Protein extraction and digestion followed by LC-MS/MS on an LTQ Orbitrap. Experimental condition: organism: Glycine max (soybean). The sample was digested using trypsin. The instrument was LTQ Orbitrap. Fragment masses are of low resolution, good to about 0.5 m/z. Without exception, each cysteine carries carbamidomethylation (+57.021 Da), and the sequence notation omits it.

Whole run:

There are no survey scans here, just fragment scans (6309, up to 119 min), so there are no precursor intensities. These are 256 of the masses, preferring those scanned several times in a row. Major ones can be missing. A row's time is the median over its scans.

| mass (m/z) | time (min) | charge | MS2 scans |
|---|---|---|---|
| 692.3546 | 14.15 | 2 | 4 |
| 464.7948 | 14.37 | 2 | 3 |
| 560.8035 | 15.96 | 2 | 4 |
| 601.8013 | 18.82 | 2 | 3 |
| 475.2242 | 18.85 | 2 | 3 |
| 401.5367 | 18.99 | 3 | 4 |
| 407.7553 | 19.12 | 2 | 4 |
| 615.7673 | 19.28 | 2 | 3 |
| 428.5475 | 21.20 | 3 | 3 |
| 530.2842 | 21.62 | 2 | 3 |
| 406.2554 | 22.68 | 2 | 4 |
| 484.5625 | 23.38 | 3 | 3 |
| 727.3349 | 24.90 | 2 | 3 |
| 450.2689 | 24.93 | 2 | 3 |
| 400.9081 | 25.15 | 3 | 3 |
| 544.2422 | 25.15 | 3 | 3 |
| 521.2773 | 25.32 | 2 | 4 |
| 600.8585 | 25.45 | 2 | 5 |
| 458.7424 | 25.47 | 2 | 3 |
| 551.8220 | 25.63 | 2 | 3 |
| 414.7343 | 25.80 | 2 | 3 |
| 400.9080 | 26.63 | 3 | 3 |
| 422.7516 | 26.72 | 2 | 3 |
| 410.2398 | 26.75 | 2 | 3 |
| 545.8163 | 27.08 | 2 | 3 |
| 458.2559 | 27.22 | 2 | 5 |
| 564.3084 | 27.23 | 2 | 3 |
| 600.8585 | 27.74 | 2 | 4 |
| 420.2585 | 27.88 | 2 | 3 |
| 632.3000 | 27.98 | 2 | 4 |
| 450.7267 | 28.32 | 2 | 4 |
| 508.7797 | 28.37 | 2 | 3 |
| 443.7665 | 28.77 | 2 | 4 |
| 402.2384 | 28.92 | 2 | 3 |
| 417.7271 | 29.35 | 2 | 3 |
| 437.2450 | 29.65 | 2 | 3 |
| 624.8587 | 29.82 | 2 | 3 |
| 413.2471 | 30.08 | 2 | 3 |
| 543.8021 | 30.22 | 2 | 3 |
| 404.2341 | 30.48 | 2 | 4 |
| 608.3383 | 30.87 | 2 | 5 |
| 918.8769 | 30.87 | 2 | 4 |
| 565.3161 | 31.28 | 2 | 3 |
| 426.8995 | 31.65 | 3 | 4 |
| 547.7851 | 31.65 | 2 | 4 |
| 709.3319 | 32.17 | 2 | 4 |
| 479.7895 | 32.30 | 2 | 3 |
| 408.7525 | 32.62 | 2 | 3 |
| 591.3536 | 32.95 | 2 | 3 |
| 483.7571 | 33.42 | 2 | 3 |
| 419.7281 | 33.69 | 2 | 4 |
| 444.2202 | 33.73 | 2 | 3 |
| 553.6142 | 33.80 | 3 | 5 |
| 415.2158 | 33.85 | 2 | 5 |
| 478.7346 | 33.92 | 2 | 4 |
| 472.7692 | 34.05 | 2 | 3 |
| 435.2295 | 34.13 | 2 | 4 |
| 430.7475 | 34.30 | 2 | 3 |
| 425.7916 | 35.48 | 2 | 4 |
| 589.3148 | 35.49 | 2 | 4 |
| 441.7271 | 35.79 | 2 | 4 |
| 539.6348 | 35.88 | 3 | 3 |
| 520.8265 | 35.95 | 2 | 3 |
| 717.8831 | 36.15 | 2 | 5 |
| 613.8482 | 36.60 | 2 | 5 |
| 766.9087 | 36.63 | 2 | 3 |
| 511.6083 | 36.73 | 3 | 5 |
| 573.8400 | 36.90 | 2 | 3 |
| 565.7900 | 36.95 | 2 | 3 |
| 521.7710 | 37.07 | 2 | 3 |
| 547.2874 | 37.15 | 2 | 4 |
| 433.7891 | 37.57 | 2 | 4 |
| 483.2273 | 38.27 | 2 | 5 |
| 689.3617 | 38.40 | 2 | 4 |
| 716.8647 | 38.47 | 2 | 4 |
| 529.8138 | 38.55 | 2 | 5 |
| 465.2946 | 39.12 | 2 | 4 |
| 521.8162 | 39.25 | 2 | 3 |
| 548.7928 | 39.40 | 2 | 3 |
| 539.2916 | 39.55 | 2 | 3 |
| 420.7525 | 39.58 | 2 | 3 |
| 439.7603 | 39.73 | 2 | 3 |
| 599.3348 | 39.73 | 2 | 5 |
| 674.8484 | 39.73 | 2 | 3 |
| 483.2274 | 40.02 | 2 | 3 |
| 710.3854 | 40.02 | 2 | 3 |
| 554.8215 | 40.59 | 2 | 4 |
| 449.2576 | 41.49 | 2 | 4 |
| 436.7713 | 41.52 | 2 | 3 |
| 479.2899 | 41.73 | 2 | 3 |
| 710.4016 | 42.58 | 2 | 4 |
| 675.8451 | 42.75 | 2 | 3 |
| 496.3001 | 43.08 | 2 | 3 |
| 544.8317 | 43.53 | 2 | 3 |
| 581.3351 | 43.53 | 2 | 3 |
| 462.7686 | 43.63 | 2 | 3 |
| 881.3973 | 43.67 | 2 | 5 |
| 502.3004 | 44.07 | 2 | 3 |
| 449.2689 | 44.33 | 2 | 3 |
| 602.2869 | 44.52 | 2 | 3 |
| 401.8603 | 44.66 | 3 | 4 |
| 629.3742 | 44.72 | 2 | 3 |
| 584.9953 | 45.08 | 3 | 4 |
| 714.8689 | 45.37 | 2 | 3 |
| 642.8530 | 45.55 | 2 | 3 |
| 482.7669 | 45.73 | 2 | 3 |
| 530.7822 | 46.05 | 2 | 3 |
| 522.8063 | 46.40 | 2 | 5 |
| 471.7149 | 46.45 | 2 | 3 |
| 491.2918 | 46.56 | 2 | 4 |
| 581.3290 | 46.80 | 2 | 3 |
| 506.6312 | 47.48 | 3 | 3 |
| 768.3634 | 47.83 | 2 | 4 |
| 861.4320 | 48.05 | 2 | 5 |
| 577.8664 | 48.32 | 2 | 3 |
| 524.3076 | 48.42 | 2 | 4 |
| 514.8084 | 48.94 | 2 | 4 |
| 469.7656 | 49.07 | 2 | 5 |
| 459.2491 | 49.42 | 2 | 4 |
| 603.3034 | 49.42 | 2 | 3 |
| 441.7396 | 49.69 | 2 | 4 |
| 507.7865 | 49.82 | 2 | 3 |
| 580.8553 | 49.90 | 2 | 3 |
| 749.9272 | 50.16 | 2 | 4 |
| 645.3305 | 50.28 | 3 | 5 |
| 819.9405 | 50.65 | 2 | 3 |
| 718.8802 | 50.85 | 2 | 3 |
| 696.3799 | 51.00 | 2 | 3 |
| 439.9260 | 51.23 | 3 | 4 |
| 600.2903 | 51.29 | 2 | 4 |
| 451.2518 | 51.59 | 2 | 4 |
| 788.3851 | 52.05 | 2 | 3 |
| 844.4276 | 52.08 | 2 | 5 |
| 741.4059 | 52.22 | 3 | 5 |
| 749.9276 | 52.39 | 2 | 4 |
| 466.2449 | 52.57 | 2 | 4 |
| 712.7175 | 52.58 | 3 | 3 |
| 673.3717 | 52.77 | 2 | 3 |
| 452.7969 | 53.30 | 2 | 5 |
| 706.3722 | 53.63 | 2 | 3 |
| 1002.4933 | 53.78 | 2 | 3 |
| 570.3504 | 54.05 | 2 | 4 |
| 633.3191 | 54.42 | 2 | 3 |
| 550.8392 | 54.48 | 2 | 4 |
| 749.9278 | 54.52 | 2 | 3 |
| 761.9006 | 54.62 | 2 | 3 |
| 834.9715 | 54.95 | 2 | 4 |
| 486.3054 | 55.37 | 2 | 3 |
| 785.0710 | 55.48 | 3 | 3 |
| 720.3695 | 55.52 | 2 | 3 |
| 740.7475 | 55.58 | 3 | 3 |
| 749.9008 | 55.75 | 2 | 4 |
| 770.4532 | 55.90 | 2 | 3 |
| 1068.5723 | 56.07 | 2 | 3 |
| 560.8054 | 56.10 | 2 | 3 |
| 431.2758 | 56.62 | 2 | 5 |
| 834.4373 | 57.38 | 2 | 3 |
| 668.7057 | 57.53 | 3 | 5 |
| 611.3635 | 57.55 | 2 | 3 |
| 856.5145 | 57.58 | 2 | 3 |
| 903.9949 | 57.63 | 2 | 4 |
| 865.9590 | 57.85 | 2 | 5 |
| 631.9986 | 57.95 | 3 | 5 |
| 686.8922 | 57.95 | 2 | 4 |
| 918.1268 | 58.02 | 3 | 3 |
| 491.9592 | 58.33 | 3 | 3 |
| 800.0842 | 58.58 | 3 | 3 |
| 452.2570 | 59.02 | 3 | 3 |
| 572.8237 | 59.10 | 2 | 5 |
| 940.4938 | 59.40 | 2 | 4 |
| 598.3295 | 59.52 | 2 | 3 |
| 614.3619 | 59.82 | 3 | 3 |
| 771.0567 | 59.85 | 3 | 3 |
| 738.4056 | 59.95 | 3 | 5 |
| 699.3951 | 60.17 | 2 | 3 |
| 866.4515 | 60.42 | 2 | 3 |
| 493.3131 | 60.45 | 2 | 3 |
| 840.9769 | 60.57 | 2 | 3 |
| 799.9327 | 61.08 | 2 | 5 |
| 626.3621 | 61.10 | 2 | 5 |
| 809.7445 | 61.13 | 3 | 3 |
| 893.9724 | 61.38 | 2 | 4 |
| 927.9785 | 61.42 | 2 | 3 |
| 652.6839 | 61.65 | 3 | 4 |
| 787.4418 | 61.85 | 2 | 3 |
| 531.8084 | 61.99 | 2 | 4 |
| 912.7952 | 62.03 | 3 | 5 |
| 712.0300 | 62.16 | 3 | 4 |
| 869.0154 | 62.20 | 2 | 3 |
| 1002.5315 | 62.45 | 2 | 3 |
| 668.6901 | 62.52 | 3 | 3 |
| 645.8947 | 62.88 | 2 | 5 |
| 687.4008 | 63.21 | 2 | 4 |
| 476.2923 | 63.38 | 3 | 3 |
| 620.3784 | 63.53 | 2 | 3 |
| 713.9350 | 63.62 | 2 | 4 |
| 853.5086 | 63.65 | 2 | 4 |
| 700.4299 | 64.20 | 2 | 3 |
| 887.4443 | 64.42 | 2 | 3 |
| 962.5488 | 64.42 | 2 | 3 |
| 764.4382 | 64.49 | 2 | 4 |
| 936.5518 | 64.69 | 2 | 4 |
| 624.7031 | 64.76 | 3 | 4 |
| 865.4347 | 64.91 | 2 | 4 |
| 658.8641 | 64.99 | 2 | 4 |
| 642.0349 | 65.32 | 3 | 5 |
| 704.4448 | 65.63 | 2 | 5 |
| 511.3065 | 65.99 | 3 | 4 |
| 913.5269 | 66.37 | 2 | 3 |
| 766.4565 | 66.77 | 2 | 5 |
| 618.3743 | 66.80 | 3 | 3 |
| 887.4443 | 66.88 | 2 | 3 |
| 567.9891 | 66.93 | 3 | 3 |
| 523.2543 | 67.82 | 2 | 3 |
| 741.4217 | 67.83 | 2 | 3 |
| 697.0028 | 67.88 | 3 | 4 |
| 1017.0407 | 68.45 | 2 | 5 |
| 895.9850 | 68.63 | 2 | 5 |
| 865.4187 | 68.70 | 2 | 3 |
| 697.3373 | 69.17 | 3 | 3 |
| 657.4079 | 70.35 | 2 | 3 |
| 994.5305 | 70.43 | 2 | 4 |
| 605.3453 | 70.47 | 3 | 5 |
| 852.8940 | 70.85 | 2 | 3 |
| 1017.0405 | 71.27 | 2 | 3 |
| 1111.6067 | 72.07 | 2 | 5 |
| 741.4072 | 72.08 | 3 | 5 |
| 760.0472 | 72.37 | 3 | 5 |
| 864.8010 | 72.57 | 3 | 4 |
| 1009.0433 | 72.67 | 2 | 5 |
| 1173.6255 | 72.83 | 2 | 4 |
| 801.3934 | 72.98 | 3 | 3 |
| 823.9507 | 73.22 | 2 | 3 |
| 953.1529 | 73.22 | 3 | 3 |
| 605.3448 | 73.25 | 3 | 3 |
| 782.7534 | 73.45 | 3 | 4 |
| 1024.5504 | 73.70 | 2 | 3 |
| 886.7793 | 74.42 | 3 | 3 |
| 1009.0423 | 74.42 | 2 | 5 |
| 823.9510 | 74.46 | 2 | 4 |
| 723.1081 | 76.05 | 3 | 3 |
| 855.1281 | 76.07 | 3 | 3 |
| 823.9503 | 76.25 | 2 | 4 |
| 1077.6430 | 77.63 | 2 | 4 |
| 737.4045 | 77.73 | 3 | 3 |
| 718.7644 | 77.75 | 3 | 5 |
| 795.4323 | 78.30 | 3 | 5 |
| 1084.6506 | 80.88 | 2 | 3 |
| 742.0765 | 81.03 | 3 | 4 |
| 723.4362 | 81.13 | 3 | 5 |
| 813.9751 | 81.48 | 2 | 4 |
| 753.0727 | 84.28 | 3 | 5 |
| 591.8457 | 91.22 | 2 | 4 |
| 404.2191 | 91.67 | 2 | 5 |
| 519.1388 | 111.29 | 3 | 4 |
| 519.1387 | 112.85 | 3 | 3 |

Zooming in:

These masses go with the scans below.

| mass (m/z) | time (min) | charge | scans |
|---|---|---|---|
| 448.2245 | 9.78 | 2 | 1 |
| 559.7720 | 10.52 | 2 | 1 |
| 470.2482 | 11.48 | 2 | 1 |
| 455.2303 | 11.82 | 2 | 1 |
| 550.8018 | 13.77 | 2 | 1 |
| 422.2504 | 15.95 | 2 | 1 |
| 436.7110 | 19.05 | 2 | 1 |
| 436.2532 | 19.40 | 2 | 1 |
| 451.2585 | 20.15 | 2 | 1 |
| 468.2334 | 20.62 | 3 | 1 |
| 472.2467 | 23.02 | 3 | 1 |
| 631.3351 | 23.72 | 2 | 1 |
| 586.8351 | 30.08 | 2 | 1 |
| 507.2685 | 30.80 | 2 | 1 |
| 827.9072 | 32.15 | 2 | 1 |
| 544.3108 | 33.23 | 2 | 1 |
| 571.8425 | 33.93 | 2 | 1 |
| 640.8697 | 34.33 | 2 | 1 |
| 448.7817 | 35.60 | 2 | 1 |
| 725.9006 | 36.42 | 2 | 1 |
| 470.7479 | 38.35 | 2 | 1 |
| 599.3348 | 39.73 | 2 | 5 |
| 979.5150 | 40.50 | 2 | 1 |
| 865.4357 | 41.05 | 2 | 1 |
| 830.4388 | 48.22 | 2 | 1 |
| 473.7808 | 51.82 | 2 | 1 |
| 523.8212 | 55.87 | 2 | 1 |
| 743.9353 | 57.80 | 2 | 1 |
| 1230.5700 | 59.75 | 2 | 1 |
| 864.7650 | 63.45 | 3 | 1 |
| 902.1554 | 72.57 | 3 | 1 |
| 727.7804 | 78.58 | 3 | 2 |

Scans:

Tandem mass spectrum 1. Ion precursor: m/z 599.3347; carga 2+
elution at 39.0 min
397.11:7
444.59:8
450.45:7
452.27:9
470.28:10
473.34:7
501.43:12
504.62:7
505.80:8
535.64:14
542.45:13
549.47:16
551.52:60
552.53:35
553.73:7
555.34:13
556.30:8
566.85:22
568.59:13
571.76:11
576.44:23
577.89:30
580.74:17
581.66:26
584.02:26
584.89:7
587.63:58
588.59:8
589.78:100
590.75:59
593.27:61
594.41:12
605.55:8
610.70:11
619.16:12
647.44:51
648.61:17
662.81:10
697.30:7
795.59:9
Sequences that fit: no reliable match

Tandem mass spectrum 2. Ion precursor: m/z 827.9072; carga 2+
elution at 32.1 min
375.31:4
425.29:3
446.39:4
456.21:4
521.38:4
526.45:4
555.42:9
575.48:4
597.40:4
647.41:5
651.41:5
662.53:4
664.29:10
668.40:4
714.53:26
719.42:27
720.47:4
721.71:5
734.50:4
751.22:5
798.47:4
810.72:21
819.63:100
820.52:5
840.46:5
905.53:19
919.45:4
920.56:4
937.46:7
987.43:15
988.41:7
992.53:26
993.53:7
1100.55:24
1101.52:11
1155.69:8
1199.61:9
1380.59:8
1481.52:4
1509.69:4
Sequences that fit: {"VNNQVLFDQATYDK": 0.99}
Fragment ions:
ion	m/z
y3	425.29
b4	456.21
y4	526.45
b5	555.42
y5	597.40
b6-NH3	651.41
y11++	664.29
b6	668.40
b7-NH3	798.47
y7	840.46
y8	987.43
y8 13C	988.41
y9	1100.55
y9 13C	1101.52
y10	1199.61

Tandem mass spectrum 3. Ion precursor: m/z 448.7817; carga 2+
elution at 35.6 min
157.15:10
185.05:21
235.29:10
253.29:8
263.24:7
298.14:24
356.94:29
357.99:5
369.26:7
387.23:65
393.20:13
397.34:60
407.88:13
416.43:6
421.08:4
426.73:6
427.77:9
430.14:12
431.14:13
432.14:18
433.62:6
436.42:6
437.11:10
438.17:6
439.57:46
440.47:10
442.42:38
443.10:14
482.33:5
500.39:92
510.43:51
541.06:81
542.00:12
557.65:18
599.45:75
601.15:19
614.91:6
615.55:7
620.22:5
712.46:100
Sequences that fit: {"AILVLPDR": 0.95}
Fragment ions:
ion	m/z
a2 or y1-H2O	157.15
b2	185.05
b3	298.14
y6++	356.94
y3	387.23
b4	397.34
precursor-H2O++	439.57
y4-H2O	482.33
y4	500.39
b5	510.43
y5	599.45
y6	712.46

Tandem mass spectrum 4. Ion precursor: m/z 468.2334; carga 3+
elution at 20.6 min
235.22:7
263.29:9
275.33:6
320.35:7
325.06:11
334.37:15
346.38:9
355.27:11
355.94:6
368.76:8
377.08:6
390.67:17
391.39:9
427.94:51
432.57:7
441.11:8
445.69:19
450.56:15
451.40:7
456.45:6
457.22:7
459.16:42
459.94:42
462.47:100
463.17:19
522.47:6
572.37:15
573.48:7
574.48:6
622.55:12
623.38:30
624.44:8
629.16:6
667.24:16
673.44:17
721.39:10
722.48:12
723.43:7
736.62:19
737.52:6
Sequences that fit: {"HHQTYITNFNK": 0.99}
Fragment ions:
ion	m/z
b2	275.33
b5++	334.37
y6++	368.76
b6++	390.67
y7++	450.56
precursor-H2O+++	462.47
y4	522.47
y5	623.38
y5 13C	624.44
b5	667.24
y6	736.62
y6 13C	737.52

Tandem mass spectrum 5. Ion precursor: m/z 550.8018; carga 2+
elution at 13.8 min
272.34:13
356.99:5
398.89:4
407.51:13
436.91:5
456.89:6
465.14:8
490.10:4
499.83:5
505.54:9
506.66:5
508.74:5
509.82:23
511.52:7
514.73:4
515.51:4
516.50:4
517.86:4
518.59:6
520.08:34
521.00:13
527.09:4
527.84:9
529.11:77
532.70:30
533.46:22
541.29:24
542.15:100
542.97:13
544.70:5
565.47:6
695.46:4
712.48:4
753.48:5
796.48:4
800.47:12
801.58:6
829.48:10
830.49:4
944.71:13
Sequences that fit: {"TSVTFHRPR": 0.99}
Fragment ions:
ion	m/z
y2	272.34
y5++	356.99
y6++	407.51
y7++	456.89
precursor-H2O++	542.15
y4	565.47
y5-NH3	695.46
y5	712.48
y6-NH3	796.48
b7	829.48
b7 13C	830.49

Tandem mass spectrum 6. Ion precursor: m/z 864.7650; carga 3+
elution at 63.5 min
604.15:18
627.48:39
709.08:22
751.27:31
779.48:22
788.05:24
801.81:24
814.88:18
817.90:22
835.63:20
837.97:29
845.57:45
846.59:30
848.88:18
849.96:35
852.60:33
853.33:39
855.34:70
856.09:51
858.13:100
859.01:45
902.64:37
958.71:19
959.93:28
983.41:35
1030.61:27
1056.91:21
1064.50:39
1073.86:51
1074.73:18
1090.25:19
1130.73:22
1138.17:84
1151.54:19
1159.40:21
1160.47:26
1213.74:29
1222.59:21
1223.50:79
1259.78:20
Sequences that fit: {"QQGVSFLVGDVESSQGAFQYFGLK selected as M+1": 0.90}
Fragment ions:
ion	m/z
y5	627.48
b17++	845.57
y7	902.64
b19++	983.41
y9	1030.61
b20++	1064.50
y20++	1090.25
b11	1130.73
b21++	1138.17
y22-H2O++	1159.40
b23++	1223.50
b12	1259.78

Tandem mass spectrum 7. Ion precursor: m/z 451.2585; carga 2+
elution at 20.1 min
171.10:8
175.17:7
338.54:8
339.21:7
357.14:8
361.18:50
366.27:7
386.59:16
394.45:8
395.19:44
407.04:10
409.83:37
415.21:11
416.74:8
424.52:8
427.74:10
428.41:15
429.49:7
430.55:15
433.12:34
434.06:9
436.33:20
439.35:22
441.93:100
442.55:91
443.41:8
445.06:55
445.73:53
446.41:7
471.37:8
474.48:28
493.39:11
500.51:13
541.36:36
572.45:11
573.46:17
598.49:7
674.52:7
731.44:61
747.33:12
Sequences that fit: {"AVSAVLGER": 0.98}
Fragment ions:
ion	m/z
b2	171.10
y1	175.17
y3	361.18
y7++	366.27
b5	428.41
precursor-H2O++	441.93
y4	474.48
b6	541.36
y5	573.46
b7	598.49
y7	731.44

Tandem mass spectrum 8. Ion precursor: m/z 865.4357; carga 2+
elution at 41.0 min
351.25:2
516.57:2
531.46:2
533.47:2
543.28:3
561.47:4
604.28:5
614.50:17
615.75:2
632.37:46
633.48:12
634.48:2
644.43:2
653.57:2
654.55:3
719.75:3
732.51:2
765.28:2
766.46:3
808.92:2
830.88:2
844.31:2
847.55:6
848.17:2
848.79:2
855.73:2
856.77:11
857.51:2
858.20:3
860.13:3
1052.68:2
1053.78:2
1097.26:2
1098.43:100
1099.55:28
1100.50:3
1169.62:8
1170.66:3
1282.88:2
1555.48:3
Sequences that fit: {"GAYVGLAPPGDVGSWQR": 0.99}
Fragment ions:
ion	m/z
a6	533.47
b6-H2O	543.28
b6	561.47
a7	604.28
b7-H2O	614.50
b7	632.37
y6	732.51
y7	847.55
precursor-H2O++	856.77
y10	1098.43
y10 13C	1099.55
y11	1169.62
y11 13C	1170.66
y12	1282.88

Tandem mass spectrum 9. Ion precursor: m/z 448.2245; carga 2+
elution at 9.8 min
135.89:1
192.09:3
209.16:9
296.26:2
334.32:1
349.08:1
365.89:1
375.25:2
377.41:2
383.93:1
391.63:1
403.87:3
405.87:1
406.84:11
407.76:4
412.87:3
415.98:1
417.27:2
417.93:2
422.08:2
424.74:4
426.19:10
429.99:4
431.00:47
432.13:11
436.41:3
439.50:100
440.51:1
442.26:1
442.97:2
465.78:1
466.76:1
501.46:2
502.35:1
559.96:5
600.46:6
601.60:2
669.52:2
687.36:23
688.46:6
Sequences that fit: {"AHSVYYR": 0.95}
Fragment ions:
ion	m/z
b2	209.16
y6-H2O++	403.87
y6++	412.87
precursor-H2O++	439.50
y4	600.46
y4 13C	601.60
y5	687.36
y5 13C	688.46

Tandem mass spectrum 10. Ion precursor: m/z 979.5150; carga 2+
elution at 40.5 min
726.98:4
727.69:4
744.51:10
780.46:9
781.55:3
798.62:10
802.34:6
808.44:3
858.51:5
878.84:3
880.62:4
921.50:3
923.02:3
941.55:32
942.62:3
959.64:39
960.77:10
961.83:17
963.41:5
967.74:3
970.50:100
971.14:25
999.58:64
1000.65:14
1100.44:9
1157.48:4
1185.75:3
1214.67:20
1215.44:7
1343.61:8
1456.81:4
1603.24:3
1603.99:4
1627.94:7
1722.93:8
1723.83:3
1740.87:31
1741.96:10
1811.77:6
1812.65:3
Sequences that fit: {"VVGVFLEGGTPEENQAIAK": 0.99}
Fragment ions:
ion	m/z
b7	744.51
b9	858.51
y17++	880.62
b10-H2O	941.55
b10-H2O 13C	942.62
b10	959.64
b10 13C	960.77
precursor-H2O++	970.50
y9	999.58
y9 13C	1000.65
y10	1100.44
b12	1185.75
y12	1214.67
y13	1343.61
y14	1456.81
y15	1603.99
b16	1627.94
b17-H2O	1722.93
b17	1740.87
b17 13C	1741.96

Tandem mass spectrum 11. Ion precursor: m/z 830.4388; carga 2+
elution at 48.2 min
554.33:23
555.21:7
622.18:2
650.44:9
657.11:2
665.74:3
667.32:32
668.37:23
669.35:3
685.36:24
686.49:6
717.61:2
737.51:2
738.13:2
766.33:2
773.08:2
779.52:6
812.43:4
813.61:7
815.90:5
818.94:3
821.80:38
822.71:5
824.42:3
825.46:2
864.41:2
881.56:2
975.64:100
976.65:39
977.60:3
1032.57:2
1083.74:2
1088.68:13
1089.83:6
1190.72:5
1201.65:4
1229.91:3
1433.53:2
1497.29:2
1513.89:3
Sequences that fit: {"EAGSNLLPVNFNGLSK": 0.90}
Fragment ions:
ion	m/z
b6-H2O	554.33
b7-H2O	667.32
b7	685.36
b7 13C	686.49
y7	779.52
precursor-H2O++	821.80
b9	881.56
y9	975.64
y9 13C	976.65
y10	1088.68
y10 13C	1089.83
y11	1201.65

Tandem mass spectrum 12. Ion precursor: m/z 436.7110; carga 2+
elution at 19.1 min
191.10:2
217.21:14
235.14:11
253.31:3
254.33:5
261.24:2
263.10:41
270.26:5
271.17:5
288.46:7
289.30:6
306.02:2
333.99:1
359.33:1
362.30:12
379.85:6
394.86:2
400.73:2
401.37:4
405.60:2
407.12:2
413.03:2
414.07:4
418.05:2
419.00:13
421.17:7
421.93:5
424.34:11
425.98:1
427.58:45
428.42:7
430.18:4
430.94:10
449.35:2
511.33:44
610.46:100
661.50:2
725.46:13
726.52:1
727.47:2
Sequences that fit: {"FDVSYNK": 0.99}
Fragment ions:
ion	m/z
a2	235.14
y2	261.24
b2	263.10
b3	362.30
y3	424.34
precursor-H2O++	427.58
b4	449.35
y4	511.33
y5	610.46
y6	725.46

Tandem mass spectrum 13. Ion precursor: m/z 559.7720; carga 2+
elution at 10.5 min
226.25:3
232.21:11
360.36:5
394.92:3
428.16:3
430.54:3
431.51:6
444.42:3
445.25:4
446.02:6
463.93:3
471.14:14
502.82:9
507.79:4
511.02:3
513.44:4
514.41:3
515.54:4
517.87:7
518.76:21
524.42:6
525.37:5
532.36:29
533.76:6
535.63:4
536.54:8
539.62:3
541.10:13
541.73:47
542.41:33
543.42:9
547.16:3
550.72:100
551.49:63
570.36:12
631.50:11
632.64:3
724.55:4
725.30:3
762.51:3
Sequences that fit: {"QNNMVTAQGR": 0.99}
Fragment ions:
ion	m/z
b2-NH3	226.25
y2	232.21
y3	360.36
y4	431.51
b4-NH3	471.14
y5	532.36
precursor-H2O++	550.72
b5-NH3	570.36
y6	631.50
y6 13C	632.64
y7	762.51

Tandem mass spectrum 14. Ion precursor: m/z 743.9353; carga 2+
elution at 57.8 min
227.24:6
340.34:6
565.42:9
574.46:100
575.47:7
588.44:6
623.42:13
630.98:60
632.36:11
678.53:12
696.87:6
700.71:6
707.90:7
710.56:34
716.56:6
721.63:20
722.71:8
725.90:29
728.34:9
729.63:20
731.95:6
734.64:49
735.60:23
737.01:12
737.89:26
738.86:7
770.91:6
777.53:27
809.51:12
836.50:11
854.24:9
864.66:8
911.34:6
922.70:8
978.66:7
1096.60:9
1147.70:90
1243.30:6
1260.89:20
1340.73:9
Sequences that fit: {"LLLPQIVSTFGGNK": 0.50, "LLLPQLVSTFGGNK": 0.50}
Fragment ions, assuming the first:
ion	m/z
b2	227.24
b3	340.34
b5	565.42
y11++	574.46
y6	623.42
y12++	630.98
b6	678.53
y7	710.56
precursor-H2O++	734.64
b7	777.53
y8	809.51
b8	864.66
y9	922.70
y11	1147.70
y12	1260.89
b13	1340.73

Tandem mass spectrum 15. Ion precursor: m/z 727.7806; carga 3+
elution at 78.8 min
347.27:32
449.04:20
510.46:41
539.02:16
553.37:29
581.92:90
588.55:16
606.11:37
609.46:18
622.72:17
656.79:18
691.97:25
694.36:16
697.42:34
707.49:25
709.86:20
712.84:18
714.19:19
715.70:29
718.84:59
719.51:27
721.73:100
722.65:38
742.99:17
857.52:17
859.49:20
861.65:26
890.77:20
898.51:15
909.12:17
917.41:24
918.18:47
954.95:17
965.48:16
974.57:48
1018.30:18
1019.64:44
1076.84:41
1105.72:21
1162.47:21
Sequences that fit: {"VLGINTVPVLVGPVSYLLLSK": 0.90}
Fragment ions:
ion	m/z
y3	347.27
y9++	510.46
y10++	539.02
b11++	553.37
b12++	581.92
y11++	588.55
y13++	694.36
b7	697.42
y6-NH3	719.51
precursor-H2O+++	721.73
y14++	742.99
b17++	861.65
b18-H2O++	909.12
b18++	918.18
b19++	974.57
b20++	1018.30
y9	1019.64
y10	1076.84
b11	1105.72

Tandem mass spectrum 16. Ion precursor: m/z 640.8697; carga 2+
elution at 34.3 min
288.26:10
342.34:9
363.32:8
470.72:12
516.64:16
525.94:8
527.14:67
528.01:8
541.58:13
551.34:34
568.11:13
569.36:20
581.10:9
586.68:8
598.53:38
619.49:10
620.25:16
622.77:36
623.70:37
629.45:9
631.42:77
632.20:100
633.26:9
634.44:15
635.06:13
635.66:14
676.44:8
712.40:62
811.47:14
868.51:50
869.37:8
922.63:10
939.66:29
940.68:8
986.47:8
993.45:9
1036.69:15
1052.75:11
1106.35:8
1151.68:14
Sequences that fit: {"EVIAGVNPNVIR": 0.99}
Fragment ions:
ion	m/z
y2	288.26
b3	342.34
y10++	527.14
b6-H2O	551.34
b6	569.36
y5	598.53
precursor-H2O++	632.20
y6	712.40
y7	811.47
y8	868.51
y8 13C	869.37
y9-NH3	922.63
y9	939.66
y9 13C	940.68
b10	993.45
y10	1052.75
y11	1151.68

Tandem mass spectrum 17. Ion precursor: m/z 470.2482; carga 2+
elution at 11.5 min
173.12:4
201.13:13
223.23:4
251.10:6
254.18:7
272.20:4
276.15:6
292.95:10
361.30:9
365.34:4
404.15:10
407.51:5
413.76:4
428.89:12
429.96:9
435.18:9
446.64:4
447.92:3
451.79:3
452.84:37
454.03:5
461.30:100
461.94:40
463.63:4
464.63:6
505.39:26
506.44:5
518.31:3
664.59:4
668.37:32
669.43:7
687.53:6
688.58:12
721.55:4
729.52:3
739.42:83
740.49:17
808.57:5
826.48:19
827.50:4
Sequences that fit: {"ISAYTQTR": 0.99}
Fragment ions:
ion	m/z
a2	173.12
b2	201.13
b3-H2O	254.18
b3	272.20
y2	276.15
y6-H2O++	361.30
y3	404.15
y7++	413.76
b4	435.18
precursor-H2O++	461.30
y4	505.39
y4 13C	506.44
b5-H2O	518.31
y5	668.37
y5 13C	669.43
y6	739.42
y6 13C	740.49
y7	826.48
y7 13C	827.50

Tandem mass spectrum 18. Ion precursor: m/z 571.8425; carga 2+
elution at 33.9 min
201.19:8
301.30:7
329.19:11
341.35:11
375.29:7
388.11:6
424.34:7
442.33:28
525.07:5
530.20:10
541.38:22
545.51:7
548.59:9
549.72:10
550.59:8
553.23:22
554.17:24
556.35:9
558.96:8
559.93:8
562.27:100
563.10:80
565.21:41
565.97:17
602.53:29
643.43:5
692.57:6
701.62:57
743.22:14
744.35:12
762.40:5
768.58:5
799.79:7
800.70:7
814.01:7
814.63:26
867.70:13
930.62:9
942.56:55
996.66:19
Sequences that fit: {"VTGAIVNIVEK": 0.99}
Fragment ions:
ion	m/z
b2	201.19
a4	301.30
b4	329.19
y3	375.29
b5-H2O	424.34
b5	442.33
b6	541.38
y5	602.53
y6	701.62
b8	768.58
y7	814.63
b9	867.70
y9	942.56
b10	996.66

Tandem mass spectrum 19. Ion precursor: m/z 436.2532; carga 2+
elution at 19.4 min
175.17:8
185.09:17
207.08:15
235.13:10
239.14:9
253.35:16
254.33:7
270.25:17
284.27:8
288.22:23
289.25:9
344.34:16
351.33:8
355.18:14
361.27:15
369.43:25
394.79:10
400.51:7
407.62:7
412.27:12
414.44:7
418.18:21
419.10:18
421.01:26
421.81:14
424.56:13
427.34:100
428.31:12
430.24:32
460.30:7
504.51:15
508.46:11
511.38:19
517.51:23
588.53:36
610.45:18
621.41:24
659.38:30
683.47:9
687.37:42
Sequences that fit: {"ALVAGVGER": 0.99}
Fragment ions:
ion	m/z
y1	175.17
b2	185.09
b3	284.27
b4	355.18
y3	361.27
b5	412.27
precursor-H2O++	427.34
y4	460.30
b6	511.38
y6	588.53
y7	687.37

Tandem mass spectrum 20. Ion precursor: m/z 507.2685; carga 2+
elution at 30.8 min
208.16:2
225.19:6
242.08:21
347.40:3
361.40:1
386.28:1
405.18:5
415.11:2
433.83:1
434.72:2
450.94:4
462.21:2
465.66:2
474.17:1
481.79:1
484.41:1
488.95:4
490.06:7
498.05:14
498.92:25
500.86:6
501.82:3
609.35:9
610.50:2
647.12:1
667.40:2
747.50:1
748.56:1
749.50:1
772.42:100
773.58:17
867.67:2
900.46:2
Sequences that fit: {"LQYFDVTK": 0.99}
Fragment ions:
ion	m/z
b2-NH3	225.19
b2	242.08
y3	347.40
b3	405.18
y7++	450.94
precursor-H2O++	498.05
y5	609.35
y5 13C	610.50
b5	667.40
y6	772.42
y6 13C	773.58

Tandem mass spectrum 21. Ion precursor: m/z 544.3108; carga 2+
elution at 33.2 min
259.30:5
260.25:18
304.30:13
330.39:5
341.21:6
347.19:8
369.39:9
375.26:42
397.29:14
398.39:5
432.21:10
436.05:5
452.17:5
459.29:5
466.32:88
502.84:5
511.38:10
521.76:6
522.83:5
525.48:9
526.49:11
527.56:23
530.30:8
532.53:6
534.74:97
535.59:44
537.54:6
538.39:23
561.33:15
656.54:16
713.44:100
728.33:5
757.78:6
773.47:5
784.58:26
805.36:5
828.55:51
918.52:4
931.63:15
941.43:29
Sequences that fit: {"GVFAGEPAVIK": 0.99}
Fragment ions:
ion	m/z
y2	260.25
b3	304.30
y3-H2O	341.21
a4	347.19
b4	375.26
b5	432.21
y9++	466.32
y5	527.56
b6	561.33
y6	656.54
y7	713.44
y8	784.58
b9	828.55
y9	931.63
b10	941.43

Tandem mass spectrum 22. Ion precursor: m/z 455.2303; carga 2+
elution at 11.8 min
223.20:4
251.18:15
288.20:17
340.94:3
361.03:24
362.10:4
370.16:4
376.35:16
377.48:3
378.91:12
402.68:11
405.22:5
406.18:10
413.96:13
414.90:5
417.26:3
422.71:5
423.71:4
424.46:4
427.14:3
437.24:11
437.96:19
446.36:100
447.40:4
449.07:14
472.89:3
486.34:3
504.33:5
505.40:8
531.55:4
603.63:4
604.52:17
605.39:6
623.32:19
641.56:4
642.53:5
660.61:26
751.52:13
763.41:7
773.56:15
Sequences that fit: {"GTM(+15.99)VVMQK": 0.99}
Fragment ions:
ion	m/z
b3-H2O	288.20
y6++	376.35
b4	405.22
y3	406.18
precursor-H2O++	446.36
b5-H2O	486.34
b5	504.33
y4	505.40
y5	604.52
y5 13C	605.39
y6	751.52
b7	763.41

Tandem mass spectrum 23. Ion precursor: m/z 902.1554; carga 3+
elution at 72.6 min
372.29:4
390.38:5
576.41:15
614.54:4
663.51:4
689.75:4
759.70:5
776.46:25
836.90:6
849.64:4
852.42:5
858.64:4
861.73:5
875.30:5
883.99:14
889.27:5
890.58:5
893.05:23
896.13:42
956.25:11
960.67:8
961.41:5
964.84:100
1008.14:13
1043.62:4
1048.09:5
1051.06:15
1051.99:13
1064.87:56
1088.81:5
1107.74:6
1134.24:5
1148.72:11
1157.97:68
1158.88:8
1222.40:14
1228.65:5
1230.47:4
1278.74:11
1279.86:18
Sequences that fit: {"TLYVRPPANVLTFNELVSLWENK selected as M+1": 0.90}
Fragment ions:
ion	m/z
y3-H2O	372.29
y3	390.38
y4	576.41
b12++	663.51
y6	776.46
b15-H2O++	849.64
precursor-H2O+++	896.13
b17++	964.84
b18++	1008.14
b19++	1064.87
b20-H2O++	1148.72
b20++	1157.97
b21++	1222.40

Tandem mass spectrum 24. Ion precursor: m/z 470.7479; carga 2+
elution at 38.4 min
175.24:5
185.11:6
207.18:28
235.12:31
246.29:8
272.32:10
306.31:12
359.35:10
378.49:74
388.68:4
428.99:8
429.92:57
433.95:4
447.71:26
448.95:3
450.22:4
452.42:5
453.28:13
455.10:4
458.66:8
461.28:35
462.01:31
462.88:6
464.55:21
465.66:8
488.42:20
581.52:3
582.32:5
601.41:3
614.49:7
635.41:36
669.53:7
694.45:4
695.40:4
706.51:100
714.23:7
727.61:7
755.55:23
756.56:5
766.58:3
Sequences that fit: {"SFAFELAR": 0.99}
Fragment ions:
ion	m/z
y1	175.24
a2	207.18
b2	235.12
y2	246.29
b3	306.31
y3	359.35
b4	453.28
precursor-H2O++	461.28
y4	488.42
b5	582.32
y5	635.41
b6	695.40
y6	706.51
b7	766.58

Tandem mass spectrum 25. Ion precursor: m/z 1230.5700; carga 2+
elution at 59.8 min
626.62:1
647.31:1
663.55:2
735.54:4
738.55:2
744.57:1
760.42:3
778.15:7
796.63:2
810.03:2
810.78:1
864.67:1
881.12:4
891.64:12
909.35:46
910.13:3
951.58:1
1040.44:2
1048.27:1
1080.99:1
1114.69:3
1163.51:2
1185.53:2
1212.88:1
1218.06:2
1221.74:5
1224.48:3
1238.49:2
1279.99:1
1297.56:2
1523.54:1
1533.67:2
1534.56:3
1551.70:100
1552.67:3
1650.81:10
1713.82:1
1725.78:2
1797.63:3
Sequences that fit: {"GYISELFVPYQDPTDDFYYK": 0.90}
Fragment ions:
ion	m/z
y5	735.54
b8-H2O	891.64
b8	909.35
y9	1163.51
precursor-H2O++	1221.74
b11	1297.56
y12-NH3	1534.56
y12	1551.70
y12 13C	1552.67
y13	1650.81
b15	1725.78
y14	1797.63

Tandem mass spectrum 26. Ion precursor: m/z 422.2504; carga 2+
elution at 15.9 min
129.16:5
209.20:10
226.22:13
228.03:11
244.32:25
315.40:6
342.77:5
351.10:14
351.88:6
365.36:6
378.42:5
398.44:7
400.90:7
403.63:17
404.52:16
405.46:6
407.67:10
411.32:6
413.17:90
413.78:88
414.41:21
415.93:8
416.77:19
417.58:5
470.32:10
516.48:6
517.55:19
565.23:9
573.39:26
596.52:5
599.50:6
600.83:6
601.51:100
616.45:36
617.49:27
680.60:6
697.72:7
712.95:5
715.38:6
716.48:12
Sequences that fit: {"KVDEKPK": 0.30, "KTEAVAPK": 0.15, "KDATPLAK": 0.10, "KDATLAPK": 0.05}
Fragment ions, assuming the first:
ion	m/z
y1-H2O	129.16
y2-H2O	226.22
y2	244.32
a3	315.40
precursor-H2O++	413.17
y5-NH3	599.50
y5	616.45
b6-NH3	680.60
y6	715.38

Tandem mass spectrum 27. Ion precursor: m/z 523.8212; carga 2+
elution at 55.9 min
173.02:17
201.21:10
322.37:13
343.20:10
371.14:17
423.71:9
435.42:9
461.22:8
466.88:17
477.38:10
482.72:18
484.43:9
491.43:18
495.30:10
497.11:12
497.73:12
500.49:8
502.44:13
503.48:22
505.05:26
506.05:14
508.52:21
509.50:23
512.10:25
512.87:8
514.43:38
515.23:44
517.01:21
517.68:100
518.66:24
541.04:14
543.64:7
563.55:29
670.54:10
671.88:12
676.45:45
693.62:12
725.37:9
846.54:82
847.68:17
Sequences that fit: {"TVGILQLFR": 0.98}
Fragment ions:
ion	m/z
a2	173.02
b2	201.21
y2	322.37
b4	371.14
y7++	423.71
y3	435.42
b5	484.43
precursor-H2O++	515.23
y4	563.55
y5	676.45
b7	725.37
y7	846.54
y7 13C	847.68

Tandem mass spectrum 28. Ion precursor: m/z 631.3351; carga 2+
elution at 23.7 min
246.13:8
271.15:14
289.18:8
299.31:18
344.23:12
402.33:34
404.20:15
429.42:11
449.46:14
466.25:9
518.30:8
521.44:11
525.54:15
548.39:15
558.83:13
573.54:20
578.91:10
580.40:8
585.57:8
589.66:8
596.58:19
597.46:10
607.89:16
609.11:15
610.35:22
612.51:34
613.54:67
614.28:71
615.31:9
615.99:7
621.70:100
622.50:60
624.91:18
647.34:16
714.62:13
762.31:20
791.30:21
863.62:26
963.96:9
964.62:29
Sequences that fit: {"SPITTDVVSGASK": 0.99}
Fragment ions:
ion	m/z
y4-H2O	344.23
y5	449.46
y6	548.39
y7	647.34
b7	714.62
y8	762.31
y9	863.62
y10	964.62

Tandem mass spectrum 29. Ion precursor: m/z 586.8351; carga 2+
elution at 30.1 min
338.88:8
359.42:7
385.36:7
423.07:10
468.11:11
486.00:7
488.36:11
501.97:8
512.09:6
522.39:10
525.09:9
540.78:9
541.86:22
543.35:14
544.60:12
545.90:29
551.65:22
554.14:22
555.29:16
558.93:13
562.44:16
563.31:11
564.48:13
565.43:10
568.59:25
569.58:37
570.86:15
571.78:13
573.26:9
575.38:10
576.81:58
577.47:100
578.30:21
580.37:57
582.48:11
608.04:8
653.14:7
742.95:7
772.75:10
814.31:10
Sequences that fit: no peptide assigned

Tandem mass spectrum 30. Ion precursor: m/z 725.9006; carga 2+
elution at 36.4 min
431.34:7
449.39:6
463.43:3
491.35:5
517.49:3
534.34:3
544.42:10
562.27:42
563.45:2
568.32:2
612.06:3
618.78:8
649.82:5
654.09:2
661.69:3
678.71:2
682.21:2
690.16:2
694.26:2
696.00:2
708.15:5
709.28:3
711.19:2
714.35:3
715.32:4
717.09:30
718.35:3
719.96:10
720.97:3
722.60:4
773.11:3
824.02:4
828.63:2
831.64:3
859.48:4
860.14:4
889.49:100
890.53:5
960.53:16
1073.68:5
Sequences that fit: {"ITYIAPPGQYSLK": 0.45, "ITYIAPPGQYSIK": 0.45}
Fragment ions, assuming the first:
ion	m/z
b4	491.35
a5	534.34
b5-H2O	544.42
b5	562.27
b5 13C	563.45
precursor-H2O++	717.09
y8	889.49
y8 13C	890.53
y9	960.53
y10	1073.68

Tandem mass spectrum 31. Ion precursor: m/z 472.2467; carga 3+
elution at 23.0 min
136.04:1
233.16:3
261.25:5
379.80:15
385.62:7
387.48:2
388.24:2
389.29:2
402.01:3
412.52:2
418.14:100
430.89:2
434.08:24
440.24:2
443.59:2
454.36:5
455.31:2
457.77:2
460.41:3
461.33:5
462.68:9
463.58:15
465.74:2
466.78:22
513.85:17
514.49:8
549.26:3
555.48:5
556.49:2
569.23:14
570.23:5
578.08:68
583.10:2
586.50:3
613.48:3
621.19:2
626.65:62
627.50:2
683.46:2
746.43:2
Sequences that fit: {"YPQCPRPELVR": 0.99}
Fragment ions:
ion	m/z
a2	233.16
b2	261.25
y9-H2O+++	379.80
b6++	402.01
y10+++	418.14
y7++	434.08
y8++	513.85
b4	549.26
y9-H2O++ or y9-NH3++	569.23
y9++	578.08
y5	613.48
b10++	621.19
y10++	626.65

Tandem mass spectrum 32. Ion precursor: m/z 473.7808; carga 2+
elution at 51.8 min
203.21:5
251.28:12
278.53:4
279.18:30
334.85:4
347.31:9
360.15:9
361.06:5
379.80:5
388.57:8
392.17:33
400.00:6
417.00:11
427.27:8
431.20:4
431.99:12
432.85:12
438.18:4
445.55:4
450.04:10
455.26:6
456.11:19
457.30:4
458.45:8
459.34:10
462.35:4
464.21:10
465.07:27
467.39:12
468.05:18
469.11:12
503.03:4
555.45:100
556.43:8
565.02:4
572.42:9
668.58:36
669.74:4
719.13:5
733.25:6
Sequences that fit: {"FMIPGLLR": 0.95}
Fragment ions:
ion	m/z
a2	251.28
b2	279.18
y6++	334.85
b3	392.17
y4	458.45
precursor-H2O++	465.07
y5	555.45
y5 13C	556.43
y6	668.58
y6 13C	669.74

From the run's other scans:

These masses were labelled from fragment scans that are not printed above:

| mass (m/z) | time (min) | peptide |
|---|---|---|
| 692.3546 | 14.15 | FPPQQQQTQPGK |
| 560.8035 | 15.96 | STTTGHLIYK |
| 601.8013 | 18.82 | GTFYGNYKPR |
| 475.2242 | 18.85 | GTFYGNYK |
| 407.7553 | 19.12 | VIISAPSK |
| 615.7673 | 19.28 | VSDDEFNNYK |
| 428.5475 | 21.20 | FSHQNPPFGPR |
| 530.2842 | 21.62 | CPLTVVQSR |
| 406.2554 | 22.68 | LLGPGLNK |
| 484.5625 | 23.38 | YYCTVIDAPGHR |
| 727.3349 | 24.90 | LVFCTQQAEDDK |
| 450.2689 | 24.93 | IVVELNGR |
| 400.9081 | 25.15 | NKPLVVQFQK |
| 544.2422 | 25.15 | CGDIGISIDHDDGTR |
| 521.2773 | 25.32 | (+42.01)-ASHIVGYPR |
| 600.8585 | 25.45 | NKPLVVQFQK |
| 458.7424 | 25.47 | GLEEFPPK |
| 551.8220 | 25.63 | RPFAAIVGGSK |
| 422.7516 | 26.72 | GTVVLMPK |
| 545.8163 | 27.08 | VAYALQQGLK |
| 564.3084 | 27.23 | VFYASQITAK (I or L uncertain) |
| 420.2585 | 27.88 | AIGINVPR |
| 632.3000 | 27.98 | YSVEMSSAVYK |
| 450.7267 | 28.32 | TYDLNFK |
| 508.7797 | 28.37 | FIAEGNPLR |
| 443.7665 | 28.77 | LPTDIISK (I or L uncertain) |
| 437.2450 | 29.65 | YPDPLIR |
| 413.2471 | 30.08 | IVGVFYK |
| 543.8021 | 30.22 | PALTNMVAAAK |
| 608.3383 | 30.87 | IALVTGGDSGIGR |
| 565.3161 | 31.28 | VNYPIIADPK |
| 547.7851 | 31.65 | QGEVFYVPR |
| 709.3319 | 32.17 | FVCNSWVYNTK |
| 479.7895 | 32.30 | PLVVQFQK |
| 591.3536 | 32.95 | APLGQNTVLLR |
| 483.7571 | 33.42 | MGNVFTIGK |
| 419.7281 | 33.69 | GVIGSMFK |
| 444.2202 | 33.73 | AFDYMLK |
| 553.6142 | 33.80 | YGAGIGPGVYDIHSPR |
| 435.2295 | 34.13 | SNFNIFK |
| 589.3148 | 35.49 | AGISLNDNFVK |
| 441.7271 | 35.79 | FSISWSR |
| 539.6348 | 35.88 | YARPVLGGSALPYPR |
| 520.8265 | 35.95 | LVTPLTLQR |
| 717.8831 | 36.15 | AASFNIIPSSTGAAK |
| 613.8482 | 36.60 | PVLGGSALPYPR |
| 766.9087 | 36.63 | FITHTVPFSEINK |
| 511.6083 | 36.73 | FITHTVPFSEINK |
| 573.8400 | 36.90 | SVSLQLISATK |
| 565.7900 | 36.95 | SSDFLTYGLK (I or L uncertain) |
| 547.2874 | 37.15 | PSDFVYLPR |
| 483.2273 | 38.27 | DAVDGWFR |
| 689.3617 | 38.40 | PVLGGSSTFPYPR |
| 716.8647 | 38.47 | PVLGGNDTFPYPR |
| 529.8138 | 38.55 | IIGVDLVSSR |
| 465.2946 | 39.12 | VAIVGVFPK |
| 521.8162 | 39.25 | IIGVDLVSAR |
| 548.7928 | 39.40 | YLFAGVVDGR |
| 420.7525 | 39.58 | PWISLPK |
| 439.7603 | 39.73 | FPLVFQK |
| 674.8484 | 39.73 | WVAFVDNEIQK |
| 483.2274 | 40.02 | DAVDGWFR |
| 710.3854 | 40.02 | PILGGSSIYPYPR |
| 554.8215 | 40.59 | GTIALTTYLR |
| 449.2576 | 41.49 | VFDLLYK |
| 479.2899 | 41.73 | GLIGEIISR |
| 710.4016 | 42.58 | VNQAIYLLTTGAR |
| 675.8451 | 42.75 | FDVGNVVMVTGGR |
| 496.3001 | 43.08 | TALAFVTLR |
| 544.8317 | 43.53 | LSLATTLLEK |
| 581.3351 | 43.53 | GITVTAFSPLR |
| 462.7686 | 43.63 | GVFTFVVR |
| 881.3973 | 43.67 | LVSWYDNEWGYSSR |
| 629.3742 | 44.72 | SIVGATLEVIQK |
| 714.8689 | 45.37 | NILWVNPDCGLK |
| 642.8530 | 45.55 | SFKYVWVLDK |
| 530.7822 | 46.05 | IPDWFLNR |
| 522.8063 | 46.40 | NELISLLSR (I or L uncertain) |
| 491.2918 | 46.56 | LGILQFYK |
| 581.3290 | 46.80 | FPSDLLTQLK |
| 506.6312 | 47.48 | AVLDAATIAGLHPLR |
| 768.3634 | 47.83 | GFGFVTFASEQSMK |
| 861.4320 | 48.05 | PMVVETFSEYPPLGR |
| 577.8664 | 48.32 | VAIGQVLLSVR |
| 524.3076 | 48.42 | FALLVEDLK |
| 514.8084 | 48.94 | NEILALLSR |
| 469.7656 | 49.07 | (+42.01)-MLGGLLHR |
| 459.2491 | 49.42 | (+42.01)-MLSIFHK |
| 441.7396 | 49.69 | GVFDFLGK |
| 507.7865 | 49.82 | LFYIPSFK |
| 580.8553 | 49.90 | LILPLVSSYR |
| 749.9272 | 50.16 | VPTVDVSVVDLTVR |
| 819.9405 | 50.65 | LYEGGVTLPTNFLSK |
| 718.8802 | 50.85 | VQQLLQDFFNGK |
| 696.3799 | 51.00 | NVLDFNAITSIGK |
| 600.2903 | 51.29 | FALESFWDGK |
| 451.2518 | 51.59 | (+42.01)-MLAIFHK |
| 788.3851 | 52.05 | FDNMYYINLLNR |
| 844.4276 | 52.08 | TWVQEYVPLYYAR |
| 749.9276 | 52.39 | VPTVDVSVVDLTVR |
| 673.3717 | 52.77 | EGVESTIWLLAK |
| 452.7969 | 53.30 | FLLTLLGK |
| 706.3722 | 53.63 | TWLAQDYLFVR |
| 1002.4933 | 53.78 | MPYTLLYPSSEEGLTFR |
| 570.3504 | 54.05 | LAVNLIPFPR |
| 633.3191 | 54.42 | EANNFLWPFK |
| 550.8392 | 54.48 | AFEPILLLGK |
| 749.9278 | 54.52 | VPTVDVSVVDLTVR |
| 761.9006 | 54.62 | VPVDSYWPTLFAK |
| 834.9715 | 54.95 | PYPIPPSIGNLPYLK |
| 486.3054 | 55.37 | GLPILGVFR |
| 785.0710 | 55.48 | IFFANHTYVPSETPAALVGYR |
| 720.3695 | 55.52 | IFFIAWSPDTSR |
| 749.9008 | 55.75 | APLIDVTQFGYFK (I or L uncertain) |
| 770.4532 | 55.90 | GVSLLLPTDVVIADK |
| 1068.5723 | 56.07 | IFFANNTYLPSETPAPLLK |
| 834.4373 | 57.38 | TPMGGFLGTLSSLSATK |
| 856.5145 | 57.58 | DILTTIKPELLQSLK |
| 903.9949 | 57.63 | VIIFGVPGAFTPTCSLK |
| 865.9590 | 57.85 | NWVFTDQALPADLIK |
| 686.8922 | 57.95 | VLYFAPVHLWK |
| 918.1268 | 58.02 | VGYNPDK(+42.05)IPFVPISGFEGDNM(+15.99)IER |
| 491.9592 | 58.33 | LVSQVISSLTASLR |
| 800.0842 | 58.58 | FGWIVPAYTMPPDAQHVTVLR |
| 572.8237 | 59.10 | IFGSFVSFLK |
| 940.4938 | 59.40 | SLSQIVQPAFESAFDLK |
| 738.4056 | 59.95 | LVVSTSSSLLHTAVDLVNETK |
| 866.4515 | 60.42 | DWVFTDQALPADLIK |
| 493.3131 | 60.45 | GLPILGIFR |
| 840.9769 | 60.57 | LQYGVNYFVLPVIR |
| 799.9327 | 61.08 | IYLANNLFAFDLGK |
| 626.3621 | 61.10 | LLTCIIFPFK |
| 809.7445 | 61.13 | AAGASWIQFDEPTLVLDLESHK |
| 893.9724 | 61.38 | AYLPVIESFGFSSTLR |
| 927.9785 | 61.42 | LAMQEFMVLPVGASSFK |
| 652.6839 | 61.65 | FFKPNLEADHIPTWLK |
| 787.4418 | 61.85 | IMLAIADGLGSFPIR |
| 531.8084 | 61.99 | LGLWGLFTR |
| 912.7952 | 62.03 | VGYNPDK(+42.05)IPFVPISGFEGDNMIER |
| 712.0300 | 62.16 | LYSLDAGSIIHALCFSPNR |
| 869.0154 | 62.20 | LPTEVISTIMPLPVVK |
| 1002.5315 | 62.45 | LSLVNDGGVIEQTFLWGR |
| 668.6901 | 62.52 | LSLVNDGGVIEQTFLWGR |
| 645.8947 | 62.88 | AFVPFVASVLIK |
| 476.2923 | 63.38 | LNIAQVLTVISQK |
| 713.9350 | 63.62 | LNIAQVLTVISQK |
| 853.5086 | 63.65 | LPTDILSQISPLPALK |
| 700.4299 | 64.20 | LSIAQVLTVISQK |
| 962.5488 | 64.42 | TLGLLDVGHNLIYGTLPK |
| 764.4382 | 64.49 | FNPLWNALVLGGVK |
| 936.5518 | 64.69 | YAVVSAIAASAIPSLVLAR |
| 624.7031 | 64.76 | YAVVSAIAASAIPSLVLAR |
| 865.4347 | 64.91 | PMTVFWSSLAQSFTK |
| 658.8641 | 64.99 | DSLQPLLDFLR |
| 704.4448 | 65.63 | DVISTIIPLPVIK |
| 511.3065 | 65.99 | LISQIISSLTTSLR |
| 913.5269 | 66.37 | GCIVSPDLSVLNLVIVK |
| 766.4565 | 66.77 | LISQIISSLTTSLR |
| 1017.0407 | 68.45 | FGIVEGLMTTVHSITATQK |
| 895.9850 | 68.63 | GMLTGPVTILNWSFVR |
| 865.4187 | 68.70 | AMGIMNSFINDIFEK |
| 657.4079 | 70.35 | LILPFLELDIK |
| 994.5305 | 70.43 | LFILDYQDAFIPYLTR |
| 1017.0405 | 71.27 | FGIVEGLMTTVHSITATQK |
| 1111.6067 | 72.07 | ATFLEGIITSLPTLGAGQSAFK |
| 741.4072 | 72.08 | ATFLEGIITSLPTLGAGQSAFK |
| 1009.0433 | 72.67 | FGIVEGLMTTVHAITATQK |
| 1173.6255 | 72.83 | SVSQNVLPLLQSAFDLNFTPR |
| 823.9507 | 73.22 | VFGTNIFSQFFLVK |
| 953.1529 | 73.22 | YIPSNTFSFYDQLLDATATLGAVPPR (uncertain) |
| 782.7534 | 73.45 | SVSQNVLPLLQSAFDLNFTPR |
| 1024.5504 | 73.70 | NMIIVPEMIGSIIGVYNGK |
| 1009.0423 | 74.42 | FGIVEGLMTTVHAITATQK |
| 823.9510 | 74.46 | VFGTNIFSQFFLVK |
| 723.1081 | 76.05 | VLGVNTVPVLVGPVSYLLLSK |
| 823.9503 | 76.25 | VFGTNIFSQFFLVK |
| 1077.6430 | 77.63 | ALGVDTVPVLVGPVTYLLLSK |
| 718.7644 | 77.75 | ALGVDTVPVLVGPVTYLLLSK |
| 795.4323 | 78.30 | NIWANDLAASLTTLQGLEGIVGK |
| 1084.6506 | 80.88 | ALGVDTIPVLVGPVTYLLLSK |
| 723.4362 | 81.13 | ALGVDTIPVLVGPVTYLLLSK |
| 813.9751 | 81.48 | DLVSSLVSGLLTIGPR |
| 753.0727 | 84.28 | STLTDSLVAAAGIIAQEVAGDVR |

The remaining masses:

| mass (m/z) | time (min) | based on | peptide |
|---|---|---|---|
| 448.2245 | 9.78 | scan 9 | AHSVYYR |
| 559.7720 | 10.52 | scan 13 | QNNMVTAQGR |
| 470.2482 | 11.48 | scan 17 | ISAYTQTR |
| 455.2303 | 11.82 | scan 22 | GTM(+15.99)VVMQK |
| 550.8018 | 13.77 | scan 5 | TSVTFHRPR |
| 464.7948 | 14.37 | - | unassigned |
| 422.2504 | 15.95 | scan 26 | KVDEKPK (only a guess) |
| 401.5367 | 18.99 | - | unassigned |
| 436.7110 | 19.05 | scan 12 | FDVSYNK |
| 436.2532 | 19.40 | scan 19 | ALVAGVGER |
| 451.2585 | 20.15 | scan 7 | AVSAVLGER |
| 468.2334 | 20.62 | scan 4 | HHQTYITNFNK |
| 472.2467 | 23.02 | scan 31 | YPQCPRPELVR |
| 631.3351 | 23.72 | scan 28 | SPITTDVVSGASK |
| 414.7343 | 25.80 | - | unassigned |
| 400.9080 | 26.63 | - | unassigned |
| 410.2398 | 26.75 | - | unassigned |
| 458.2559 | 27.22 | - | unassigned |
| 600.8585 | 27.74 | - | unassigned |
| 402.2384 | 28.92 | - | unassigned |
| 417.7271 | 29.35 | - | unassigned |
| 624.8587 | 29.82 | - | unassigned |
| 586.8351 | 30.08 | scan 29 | unassigned |
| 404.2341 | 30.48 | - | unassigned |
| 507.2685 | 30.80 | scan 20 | LQYFDVTK |
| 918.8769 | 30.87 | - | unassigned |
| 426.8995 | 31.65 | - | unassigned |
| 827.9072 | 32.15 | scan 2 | VNNQVLFDQATYDK |
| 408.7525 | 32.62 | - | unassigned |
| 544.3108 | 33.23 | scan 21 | GVFAGEPAVIK |
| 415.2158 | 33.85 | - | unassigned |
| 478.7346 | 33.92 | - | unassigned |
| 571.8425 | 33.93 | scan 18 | VTGAIVNIVEK |
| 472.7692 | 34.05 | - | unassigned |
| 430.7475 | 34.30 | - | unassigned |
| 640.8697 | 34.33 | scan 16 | EVIAGVNPNVIR |
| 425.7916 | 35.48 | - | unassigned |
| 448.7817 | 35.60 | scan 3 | AILVLPDR |
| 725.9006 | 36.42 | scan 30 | ITYIAPPGQYSLK (I or L uncertain) |
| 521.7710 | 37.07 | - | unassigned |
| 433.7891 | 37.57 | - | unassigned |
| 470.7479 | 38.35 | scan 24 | SFAFELAR |
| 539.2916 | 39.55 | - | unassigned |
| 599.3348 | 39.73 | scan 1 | unassigned |
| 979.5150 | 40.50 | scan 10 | VVGVFLEGGTPEENQAIAK |
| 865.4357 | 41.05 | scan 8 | GAYVGLAPPGDVGSWQR |
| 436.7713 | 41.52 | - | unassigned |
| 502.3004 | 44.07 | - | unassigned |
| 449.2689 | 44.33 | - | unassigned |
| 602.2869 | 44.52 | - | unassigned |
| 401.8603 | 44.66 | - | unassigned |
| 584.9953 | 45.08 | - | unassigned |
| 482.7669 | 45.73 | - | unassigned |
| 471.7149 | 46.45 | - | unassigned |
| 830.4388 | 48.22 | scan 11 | EAGSNLLPVNFNGLSK |
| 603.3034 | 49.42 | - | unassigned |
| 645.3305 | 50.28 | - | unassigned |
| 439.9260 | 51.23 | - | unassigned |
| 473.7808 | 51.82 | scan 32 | FMIPGLLR |
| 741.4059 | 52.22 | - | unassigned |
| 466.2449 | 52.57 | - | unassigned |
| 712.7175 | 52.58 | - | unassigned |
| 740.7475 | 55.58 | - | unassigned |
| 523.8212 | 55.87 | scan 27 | TVGILQLFR |
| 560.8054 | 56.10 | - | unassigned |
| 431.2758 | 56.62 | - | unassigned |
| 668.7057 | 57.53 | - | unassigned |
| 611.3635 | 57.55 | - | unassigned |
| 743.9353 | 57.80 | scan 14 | LLLPQIVSTFGGNK (I or L uncertain) |
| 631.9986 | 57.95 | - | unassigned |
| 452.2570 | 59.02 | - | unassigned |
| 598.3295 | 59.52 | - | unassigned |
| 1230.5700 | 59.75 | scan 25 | GYISELFVPYQDPTDDFYYK |
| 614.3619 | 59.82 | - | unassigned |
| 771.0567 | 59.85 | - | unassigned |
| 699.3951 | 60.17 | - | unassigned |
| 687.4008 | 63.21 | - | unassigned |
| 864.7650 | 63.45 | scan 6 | QQGVSFLVGDVESSQGAFQYFGLK selected as M+1 |
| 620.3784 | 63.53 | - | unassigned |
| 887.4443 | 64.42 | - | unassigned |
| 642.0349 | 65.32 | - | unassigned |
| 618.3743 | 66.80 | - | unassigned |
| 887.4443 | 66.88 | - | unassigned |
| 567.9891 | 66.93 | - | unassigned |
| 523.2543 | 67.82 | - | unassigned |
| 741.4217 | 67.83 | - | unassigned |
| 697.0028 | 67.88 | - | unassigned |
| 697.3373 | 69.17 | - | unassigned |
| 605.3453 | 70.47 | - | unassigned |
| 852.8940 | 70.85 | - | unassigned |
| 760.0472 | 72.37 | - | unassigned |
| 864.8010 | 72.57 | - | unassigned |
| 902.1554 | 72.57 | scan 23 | TLYVRPPANVLTFNELVSLWENK selected as M+1 |
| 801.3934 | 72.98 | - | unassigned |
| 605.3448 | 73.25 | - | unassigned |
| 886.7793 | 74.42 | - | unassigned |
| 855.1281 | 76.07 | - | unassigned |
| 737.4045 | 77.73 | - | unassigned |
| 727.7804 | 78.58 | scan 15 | VLGINTVPVLVGPVSYLLLSK |
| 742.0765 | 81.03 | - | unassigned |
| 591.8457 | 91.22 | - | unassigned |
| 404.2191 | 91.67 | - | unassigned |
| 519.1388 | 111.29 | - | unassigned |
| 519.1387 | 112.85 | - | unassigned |